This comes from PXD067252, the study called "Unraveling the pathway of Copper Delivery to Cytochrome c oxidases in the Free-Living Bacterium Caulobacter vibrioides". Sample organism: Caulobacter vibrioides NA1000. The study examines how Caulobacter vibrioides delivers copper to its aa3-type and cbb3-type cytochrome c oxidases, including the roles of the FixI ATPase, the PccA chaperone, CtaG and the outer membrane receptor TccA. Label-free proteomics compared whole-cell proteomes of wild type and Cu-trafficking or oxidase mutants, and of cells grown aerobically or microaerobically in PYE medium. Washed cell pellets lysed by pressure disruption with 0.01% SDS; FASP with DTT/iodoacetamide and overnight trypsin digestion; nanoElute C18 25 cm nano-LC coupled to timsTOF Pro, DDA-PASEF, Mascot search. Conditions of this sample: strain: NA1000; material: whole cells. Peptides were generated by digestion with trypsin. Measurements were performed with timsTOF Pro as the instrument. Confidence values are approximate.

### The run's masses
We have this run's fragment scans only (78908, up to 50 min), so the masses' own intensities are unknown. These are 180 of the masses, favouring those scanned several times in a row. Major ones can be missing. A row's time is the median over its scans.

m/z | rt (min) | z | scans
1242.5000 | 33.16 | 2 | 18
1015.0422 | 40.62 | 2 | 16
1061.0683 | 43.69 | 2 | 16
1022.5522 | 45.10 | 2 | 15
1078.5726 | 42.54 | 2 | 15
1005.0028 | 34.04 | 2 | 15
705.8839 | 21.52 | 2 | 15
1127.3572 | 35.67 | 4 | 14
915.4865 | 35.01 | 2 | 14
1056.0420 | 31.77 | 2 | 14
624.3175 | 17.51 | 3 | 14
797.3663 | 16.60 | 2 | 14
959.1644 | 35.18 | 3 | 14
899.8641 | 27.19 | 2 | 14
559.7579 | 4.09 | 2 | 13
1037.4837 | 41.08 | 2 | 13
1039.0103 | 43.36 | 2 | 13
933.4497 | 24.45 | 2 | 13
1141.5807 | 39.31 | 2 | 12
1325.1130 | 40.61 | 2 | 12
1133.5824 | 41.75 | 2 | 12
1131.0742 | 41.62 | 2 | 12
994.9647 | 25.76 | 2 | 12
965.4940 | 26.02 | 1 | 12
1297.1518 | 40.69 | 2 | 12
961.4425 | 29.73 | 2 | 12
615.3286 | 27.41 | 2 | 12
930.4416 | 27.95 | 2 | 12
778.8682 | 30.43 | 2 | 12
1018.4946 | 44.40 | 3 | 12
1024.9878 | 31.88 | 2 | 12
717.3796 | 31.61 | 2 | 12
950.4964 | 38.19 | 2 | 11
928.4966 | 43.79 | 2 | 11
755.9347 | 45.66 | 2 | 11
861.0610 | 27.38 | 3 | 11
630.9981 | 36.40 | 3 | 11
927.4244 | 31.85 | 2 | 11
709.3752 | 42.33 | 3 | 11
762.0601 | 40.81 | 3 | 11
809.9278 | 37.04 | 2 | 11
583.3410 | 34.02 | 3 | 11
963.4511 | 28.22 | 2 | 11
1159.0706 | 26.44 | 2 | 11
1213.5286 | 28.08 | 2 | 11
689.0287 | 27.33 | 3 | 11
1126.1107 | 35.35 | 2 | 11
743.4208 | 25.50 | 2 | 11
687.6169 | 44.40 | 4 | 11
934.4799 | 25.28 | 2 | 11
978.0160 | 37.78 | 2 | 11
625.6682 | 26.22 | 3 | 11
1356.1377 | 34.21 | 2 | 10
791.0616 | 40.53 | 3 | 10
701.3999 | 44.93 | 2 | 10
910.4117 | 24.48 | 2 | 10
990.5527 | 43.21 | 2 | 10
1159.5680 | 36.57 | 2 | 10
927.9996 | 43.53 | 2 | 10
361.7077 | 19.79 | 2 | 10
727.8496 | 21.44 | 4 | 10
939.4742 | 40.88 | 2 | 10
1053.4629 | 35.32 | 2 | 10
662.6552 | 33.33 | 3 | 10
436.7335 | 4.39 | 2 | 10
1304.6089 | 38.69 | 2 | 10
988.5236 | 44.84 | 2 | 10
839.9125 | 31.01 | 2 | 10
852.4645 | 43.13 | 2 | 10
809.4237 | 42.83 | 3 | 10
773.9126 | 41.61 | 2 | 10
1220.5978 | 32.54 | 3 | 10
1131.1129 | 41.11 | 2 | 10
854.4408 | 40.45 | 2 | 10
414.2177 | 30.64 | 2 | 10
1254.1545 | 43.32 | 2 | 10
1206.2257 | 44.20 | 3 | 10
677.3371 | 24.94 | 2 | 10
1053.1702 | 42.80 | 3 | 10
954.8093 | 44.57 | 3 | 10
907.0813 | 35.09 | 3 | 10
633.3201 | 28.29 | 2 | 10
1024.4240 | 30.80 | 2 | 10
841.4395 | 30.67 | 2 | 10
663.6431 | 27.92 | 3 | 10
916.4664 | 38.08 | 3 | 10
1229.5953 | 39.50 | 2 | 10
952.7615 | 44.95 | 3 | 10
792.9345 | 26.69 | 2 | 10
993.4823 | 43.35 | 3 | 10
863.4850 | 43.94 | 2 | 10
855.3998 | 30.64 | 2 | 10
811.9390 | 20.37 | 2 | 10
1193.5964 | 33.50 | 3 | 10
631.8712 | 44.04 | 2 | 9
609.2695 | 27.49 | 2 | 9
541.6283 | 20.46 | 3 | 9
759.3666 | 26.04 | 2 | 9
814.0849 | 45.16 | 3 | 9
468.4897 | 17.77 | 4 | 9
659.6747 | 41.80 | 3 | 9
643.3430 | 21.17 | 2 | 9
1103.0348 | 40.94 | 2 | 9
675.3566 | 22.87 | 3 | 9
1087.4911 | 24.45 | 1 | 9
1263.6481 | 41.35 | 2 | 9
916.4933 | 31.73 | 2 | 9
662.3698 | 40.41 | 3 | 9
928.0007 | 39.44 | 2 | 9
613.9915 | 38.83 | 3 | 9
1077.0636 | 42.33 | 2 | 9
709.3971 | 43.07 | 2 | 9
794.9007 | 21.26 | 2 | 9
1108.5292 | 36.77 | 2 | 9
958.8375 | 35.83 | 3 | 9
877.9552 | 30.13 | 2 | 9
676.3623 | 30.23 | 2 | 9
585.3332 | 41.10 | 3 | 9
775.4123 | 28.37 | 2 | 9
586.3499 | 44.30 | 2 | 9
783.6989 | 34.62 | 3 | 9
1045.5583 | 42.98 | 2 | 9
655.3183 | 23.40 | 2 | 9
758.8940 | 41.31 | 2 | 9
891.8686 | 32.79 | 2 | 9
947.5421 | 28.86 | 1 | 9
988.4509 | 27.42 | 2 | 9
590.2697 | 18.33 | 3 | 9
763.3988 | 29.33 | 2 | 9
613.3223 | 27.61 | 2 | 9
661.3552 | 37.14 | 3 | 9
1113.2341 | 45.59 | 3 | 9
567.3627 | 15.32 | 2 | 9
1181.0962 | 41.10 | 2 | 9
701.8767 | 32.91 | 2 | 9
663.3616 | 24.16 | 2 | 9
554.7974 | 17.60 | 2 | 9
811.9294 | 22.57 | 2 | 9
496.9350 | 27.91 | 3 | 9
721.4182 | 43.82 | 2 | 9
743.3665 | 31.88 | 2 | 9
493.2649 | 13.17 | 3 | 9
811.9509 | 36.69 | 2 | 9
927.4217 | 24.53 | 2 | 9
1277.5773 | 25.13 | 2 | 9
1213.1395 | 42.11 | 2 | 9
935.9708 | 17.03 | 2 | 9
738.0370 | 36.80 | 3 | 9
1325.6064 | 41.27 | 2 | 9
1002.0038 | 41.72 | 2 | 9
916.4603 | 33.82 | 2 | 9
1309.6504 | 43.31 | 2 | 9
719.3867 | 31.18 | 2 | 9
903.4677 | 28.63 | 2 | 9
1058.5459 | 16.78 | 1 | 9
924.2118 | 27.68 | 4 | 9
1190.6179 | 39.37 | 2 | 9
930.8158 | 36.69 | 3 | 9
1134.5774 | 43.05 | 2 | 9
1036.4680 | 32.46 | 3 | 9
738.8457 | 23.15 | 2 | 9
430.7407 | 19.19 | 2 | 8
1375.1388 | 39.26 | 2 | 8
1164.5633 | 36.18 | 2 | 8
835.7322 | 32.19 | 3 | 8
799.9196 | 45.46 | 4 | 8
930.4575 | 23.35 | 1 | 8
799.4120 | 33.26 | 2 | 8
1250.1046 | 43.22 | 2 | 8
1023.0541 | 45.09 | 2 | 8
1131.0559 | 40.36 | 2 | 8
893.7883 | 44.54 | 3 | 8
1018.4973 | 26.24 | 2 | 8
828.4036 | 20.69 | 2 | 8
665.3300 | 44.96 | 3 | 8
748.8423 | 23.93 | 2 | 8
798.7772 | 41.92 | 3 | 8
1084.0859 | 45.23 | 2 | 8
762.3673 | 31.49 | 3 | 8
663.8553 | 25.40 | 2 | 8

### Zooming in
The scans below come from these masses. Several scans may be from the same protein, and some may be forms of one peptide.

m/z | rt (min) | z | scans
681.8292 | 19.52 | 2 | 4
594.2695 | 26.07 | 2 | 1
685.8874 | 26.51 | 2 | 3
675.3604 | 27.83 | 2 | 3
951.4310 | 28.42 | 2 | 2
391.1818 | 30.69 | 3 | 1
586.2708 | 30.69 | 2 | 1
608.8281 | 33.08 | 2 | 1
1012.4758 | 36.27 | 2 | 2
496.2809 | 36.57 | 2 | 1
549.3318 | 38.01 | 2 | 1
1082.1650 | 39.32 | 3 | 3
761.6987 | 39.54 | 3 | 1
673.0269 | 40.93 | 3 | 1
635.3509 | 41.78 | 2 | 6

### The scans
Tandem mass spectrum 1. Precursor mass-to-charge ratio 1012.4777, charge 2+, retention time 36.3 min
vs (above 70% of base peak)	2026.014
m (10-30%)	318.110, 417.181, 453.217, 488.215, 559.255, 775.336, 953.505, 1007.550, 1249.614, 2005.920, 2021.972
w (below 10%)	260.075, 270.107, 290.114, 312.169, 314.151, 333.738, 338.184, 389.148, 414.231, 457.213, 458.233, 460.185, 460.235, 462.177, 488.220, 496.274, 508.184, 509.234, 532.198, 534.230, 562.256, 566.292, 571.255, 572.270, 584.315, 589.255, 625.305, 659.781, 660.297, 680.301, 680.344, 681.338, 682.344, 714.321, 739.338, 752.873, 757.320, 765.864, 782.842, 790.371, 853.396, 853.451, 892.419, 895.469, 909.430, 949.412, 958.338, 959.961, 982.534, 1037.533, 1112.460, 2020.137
Peaks accounted for:
- int DPG, 270.107
- a3, 290.114
- b3, 318.110
- y2, 338.184
- b4, 417.181
- y3, 453.217
- b5, 488.215
- b6, 559.255
- y4, 566.292
- y12(2+), 625.305
- b7, 660.297
- y5, 680.344
- b8-H2O, 757.320
- b8, 775.336
- b13-H2O, 1112.460
- y12, 1249.614
Likeliest peptide: DAMVAATDPGGSGTINLDYR
Confidence: 0.99
Source protein: histidine kinase (CCNA_00879, A0A0H3C6I8)

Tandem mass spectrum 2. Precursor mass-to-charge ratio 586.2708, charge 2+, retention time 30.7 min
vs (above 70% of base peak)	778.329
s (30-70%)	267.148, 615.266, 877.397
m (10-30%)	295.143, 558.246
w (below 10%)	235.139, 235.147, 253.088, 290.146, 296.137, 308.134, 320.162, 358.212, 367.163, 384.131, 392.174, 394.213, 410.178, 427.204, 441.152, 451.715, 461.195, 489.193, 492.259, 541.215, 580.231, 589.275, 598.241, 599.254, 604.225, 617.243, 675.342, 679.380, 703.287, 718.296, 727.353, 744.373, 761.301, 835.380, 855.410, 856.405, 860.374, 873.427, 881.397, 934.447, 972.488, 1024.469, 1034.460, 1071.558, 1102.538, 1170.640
Peaks accounted for:
- a2, 267.148
- y2, 290.146
- b2, 295.143
- y5(2+), 308.134
- int VYG, 320.162
- int MHD, 384.131
- b3, 394.213
- y3-NH3, 410.178
- y3, 427.204
- int GMHD, 441.152
- int YGMH, 489.193
- y4-NH3, 541.215
- y4, 558.246
- y5-NH3, 598.241
- y5, 615.266
- y6-NH3, 761.301
- y6, 778.329
- y7-NH3, 860.374
- y7, 877.397
- y8, 1024.469
Likeliest peptide: FFVYGMHDR
Confidence: 0.99
Source protein: Ribosomal protein L11 methyltransferase (prmA, Q9A838)

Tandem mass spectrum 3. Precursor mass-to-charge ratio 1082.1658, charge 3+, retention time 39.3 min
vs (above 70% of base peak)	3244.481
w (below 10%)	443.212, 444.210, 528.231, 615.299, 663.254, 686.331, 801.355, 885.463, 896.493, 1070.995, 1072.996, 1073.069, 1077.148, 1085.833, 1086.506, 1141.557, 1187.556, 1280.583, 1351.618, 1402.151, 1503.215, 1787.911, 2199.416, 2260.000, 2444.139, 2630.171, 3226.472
Peaks accounted for:
- b4, 443.212
- b6, 615.299
- y5, 663.254
- b7, 686.331
- b8, 801.355
- y19(2+), 1072.996
- b13, 1351.618
- y20, 2260.000
- y22, 2444.139
- y24, 2630.171
- precursor, 3244.481
Likeliest peptide: LEAETAADAIDNHPGLEGATYSILEEDEDR
Confidence: 0.90
Source protein: Ribosomal protein L11 methyltransferase (prmA, Q9A838)

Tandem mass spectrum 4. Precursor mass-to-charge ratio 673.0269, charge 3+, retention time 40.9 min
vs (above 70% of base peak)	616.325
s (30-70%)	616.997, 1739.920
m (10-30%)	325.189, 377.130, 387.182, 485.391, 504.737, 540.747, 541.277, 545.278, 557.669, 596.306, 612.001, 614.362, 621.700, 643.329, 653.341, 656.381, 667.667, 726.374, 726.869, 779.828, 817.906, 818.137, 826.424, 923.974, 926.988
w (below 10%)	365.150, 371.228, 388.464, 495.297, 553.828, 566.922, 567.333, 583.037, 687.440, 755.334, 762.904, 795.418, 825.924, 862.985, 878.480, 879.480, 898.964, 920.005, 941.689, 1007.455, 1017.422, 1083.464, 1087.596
Peaks accounted for:
- y6(2+), 387.182
- b5, 495.297
- y10(2+), 596.306
- y16(3+), 616.325
- y12(2+), 726.374
- y12(2+)+i, 726.869
- y6-H2O, 755.334
- y14(2+), 825.924
- y14(2+)+i, 826.424
- y16(2+), 923.974
Likeliest peptide: GLPVQAFLPALHPDDRDR
Confidence: 0.90
Source protein: histidine kinase (CCNA_00879, A0A0H3C6I8)

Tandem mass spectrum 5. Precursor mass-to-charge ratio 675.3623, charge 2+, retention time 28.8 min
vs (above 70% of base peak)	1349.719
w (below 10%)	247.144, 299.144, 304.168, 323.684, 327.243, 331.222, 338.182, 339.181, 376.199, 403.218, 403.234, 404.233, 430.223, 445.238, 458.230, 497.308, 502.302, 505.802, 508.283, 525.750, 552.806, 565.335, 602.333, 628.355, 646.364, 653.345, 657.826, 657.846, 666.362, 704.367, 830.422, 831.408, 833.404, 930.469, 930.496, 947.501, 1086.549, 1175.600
Peaks accounted for:
- b2, 247.144
- b3, 304.168
- y2, 331.222
- b4, 403.234
- b5, 502.302
- y5-H2O, 628.355
- y5, 646.364
- precursor-H2O(2+), 666.362
- b7, 704.367
- y7-H2O, 830.422
- y7-NH3, 831.408
- y8-NH3, 930.469
- y8, 947.501
- y10-NH3, 1086.549
- b11, 1175.600
- precursor, 1349.719
Likeliest peptide: FVGVVSDVTDRR
Confidence: 0.99
Source protein: histidine kinase (CCNA_00879, A0A0H3C6I8)

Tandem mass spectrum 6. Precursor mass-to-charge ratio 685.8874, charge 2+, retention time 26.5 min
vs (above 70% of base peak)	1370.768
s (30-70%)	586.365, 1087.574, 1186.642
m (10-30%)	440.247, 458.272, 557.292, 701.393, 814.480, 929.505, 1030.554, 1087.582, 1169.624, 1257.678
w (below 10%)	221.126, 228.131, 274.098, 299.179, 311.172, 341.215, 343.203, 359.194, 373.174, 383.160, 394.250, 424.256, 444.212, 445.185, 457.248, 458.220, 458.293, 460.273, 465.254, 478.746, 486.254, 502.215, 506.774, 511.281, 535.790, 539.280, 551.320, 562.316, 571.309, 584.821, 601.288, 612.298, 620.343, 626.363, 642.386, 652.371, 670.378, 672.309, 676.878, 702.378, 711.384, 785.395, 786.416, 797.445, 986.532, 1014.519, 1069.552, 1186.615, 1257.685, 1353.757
Peaks accounted for:
- b4, 341.215
- y3-H2O, 343.203
- int VGTD, 373.174
- b5-H2O, 424.256
- b9(2+), 457.248
- y4, 458.272
- y8(2+), 465.254
- y9-H2O(2+), 506.774
- b6-H2O, 539.280
- b6, 557.292
- y11-H2O(2+), 584.821
- y5, 586.365
- y12-H2O(2+), 620.343
- b7-H2O, 652.371
- b7, 670.378
- precursor-H2O(2+), 676.878
- y6, 701.393
- b8, 785.395
- y7-NH3, 797.445
- y7, 814.480
- y8, 929.505
- y9, 1030.554
- y10-H2O, 1069.552
- y10, 1087.574
- y11-NH3, 1169.624
- y11, 1186.642
- y12, 1257.678
- precursor, 1370.768
Likeliest peptide: LAVGTDIDKPSVR
Confidence: 0.99
Source protein: Ribosomal protein L11 methyltransferase (prmA, Q9A838)

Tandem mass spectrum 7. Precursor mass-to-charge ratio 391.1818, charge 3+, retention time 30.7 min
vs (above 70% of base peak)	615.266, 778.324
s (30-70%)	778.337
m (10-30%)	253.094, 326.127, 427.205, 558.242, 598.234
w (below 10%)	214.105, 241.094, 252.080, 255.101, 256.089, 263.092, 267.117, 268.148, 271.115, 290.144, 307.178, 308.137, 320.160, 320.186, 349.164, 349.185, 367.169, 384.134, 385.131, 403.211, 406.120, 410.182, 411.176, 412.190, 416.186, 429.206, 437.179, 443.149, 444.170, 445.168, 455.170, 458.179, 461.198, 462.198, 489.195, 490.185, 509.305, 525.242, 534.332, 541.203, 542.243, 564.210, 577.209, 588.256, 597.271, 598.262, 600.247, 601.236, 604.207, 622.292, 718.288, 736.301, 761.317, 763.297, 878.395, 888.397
The same neutral mass as scan 2, at another charge and at about the same time. Recurring here: that scan's y2, y3, y4, y5, y5(2+) and y6.
Peaks accounted for:
- y3(2+), 214.105
- int HD, 253.094
- y4-NH3(2+), 271.115
- y2, 290.144
- y5(2+), 308.137
- int VYG, 320.160
- int GMH, 326.127
- int MHD, 384.134
- y3-NH3, 410.182
- y3, 427.205
- y4, 558.242
- y5-NH3, 598.234
- y5, 615.266
- y6, 778.324
Likeliest peptide: FFVYGMHDR
Confidence: 0.99
Source protein: Ribosomal protein L11 methyltransferase (prmA, Q9A838)

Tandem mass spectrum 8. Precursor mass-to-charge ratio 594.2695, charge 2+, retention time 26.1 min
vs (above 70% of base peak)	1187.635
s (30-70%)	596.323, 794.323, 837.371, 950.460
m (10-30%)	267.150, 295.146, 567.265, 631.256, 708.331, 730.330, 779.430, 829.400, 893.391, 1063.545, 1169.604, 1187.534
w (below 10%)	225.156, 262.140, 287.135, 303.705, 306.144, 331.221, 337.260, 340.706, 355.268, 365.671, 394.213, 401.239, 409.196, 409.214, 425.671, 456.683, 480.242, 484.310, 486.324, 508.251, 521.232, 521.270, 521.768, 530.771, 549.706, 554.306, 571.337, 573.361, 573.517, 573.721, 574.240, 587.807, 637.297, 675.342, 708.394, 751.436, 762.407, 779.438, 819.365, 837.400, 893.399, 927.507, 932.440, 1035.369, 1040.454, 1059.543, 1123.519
Compared with scan 2, the neutral mass is about 16.00 Da heavier. Recurring here: scan 2's b2 and b3. Shifted by that mass: that scan's y4 to 574.240, y5 to 631.256, y6 to 794.323, y7 to 893.391, y8 to 1040.454.
Peaks accounted for:
- a2, 267.150
- b2, 295.146
- b3, 394.213
- y3-H2O, 409.196
- y5-CH4SO, 567.265
- y4, 574.240
- y5, 631.256
- y6-CH4SO, 730.330
- y6, 794.323
- y7, 893.391
- y8, 1040.454
- precursor, 1187.534
Likeliest peptide: FFVYGM[+15.9949]HDR
Confidence: 0.99
Source protein: Ribosomal protein L11 methyltransferase (prmA, Q9A838)

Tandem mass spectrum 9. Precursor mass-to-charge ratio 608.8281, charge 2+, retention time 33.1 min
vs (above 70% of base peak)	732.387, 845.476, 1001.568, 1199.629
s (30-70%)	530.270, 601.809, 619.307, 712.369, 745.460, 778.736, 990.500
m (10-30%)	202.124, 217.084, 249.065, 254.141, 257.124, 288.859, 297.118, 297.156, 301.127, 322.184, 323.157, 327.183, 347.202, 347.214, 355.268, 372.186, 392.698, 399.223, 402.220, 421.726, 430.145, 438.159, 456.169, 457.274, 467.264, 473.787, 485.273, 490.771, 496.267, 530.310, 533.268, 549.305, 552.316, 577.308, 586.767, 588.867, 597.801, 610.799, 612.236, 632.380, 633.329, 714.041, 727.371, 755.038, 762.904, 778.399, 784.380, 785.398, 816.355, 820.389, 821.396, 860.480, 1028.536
Peaks accounted for:
- b4, 372.186
- b5-H2O, 467.264
- b5, 485.273
- y5, 619.307
- y6, 732.387
- y7, 845.476
- y9, 1001.568
Likeliest peptide: NTGVIIDVTER
Confidence: 0.90
Source protein: histidine kinase (CCNA_00879, A0A0H3C6I8)

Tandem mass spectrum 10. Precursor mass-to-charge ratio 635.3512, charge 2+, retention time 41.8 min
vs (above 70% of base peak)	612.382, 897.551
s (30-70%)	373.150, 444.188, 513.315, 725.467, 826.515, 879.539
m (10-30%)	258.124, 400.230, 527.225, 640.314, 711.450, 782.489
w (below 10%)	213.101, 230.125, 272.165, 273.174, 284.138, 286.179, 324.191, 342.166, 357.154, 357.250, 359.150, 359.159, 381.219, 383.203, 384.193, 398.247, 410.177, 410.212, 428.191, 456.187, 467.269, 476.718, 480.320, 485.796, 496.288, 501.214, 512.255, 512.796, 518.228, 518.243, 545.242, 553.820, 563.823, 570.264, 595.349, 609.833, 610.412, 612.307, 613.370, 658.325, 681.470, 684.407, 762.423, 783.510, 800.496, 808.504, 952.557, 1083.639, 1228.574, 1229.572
Peaks accounted for:
- int AW, 258.124
- int ATL, 286.179
- b3, 373.150
- y3-NH3, 383.203
- y3, 400.230
- b4, 444.188
- y4-NH3, 496.288
- y4, 513.315
- b5-H2O, 527.225
- b5, 545.242
- y5, 612.382
- b6-H2O, 640.314
- b6, 658.325
- y6, 725.467
- y7-H2O, 808.504
- y7, 826.515
- y8-H2O, 879.539
- y8, 897.551
- y9, 1083.639
Likeliest peptide: DAWATLVLQRP
Confidence: 0.99
Source protein: Ribosomal protein L11 methyltransferase (prmA, Q9A838)

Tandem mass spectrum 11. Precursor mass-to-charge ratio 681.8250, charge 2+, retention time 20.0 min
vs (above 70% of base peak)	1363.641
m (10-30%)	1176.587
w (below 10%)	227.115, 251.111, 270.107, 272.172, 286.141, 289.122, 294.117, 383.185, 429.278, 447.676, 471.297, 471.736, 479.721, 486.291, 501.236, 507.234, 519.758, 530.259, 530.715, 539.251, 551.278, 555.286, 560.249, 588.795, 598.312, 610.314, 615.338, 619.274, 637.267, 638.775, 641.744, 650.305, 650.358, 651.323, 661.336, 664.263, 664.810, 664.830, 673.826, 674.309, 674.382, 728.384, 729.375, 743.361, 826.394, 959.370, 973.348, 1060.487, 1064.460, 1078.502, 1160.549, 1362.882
Peaks accounted for:
- y2, 272.172
- b3, 286.141
- y9-H2O(2+), 530.259
- y10(2+), 588.795
- y6, 728.384
- y7-NH3, 826.394
- y9-NH3, 1060.487
- y10, 1176.587
Likeliest peptide: GEVSFDNEGRPR
Confidence: 0.90
Source protein: histidine kinase (CCNA_00879, A0A0H3C6I8)

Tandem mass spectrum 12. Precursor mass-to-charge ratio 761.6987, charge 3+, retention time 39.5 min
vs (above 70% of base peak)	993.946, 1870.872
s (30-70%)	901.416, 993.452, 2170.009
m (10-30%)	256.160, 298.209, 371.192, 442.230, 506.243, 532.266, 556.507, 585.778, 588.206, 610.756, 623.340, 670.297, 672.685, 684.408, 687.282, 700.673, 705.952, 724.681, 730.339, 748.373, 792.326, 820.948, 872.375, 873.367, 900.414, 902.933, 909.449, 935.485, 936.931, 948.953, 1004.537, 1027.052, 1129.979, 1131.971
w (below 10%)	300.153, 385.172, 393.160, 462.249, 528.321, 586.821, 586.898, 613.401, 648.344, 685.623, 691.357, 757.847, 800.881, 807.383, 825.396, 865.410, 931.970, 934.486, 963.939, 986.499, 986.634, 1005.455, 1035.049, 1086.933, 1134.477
Peaks accounted for:
- b3, 298.209
- int AIDA, 371.192
- y10(2+), 585.778
- y11-NH3(2+), 670.297
- y13(2+), 757.847
- y14(2+), 807.383
- y16(2+), 900.414
- y8-NH3, 901.416
- y18(2+), 993.452
- y18(2+)+i, 993.946
- b19(2+), 1005.455
- y17, 1870.872
- y20, 2170.009
Likeliest peptide: LAIDAADVGTWDHDLETGEVR
Confidence: 0.90
Source protein: histidine kinase (CCNA_00879, A0A0H3C6I8)

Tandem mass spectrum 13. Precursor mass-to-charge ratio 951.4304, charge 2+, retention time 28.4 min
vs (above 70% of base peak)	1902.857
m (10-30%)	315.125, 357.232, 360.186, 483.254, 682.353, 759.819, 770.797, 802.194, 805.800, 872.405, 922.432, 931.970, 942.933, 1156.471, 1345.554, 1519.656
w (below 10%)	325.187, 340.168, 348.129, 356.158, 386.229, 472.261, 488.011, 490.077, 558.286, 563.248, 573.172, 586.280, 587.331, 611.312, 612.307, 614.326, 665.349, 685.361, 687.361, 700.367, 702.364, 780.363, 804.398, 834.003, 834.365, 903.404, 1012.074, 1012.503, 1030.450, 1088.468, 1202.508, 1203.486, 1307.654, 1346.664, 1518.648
Peaks accounted for: no assignments
Likeliest peptide: unassigned

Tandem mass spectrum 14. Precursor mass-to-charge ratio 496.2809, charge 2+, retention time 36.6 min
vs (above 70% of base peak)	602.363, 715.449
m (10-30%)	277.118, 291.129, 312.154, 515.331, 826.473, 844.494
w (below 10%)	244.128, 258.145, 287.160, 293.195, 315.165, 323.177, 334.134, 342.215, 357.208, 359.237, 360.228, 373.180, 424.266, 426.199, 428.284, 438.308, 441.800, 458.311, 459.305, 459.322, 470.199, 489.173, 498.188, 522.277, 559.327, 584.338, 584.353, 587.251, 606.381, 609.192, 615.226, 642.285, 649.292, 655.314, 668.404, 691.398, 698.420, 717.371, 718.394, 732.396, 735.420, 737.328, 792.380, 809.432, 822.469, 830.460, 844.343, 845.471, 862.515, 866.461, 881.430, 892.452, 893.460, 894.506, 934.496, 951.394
Peaks accounted for:
- int SGV, 244.128
- int LSG, 258.145
- b2, 277.118
- int SGVA, 315.165
- y3-NH3, 342.215
- y3, 359.237
- y4, 458.311
- y5, 515.331
- y6-H2O, 584.353
- y6, 602.363
- y7-NH3, 698.420
- y7, 715.449
- y8-H2O, 826.473
- y8, 844.494
Likeliest peptide: FELSGVAIR
Confidence: 0.99
Source protein: histidine kinase (CCNA_00879, A0A0H3C6I8)

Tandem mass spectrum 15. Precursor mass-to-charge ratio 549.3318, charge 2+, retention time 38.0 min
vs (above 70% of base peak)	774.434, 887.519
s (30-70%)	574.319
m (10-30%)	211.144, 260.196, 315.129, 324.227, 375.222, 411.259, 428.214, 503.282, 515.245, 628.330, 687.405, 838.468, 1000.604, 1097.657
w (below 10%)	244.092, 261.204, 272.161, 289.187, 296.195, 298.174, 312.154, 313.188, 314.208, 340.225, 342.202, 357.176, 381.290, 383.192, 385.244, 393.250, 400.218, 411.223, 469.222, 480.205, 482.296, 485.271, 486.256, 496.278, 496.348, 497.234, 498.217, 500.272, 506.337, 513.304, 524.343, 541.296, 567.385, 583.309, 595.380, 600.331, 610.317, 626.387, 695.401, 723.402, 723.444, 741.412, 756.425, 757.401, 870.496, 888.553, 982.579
Peaks accounted for:
- b2, 211.144
- int QD, 244.092
- y2, 260.196
- int SLA, 272.161
- int LIS-H2O, 296.195
- int LAQ, 313.188
- int LIS, 314.208
- int AQD, 315.129
- b3, 324.227
- int QDI, 357.176
- y3, 375.222
- int ISLA, 385.244
- b4-H2O, 393.250
- int SLAQ, 400.218
- b4, 411.259
- int LAQD, 428.214
- y4-H2O, 485.271
- y4-NH3, 486.256
- a5, 496.348
- y4, 503.282
- b5-H2O, 506.337
- b5, 524.343
- a6, 567.385
- y5, 574.319
- b6, 595.380
- y6, 687.405
- b7, 723.444
- y7-H2O, 756.425
- y7-NH3, 757.401
- y7, 774.434
- b8, 838.468
- y8-NH3, 870.496
- y8, 887.519
- y9, 1000.604
- precursor, 1097.657
Likeliest peptide: PLISLAQDIK
Confidence: 0.99
Source protein: Ribosomal protein L11 methyltransferase (prmA, Q9A838)

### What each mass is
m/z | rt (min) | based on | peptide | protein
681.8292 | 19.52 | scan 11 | GEVSFDNEGRPR | histidine kinase (A0A0H3C6I8)
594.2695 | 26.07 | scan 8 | FFVYGM[+15.9949]HDR | prmA
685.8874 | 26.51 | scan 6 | LAVGTDIDKPSVR | prmA
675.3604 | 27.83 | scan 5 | FVGVVSDVTDRR | histidine kinase (A0A0H3C6I8)
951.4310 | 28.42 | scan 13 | no label | -
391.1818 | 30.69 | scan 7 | FFVYGMHDR | prmA
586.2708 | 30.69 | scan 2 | FFVYGMHDR | prmA
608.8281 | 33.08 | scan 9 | NTGVIIDVTER | histidine kinase (A0A0H3C6I8)
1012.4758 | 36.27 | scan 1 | DAMVAATDPGGSGTINLDYR | histidine kinase (A0A0H3C6I8)
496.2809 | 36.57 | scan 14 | FELSGVAIR | histidine kinase (A0A0H3C6I8)
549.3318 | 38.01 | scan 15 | PLISLAQDIK | prmA
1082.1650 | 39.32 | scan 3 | LEAETAADAIDNHPGLEGATYSILEEDEDR | prmA
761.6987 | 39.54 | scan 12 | LAIDAADVGTWDHDLETGEVR | histidine kinase (A0A0H3C6I8)
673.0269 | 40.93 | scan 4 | GLPVQAFLPALHPDDRDR | histidine kinase (A0A0H3C6I8)
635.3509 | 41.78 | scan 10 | DAWATLVLQRP | prmA

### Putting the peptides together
- Scans 1, 4, 5, 9, 11, 12 and 14: 7 peptides of histidine kinase (CCNA_00879, A0A0H3C6I8). These scans cover residues 221-238, 286-296, 368-387, 415-426, 441-461, 532-543 and 642-650 of its 754 residues.
- Scans 2, 3, 6, 7, 8, 10 and 15: 5 peptides of Ribosomal protein L11 methyltransferase (prmA, Q9A838). These scans cover residues 16-45, 100-108, 174-186, 229-238 and 278-288 of its 288 residues.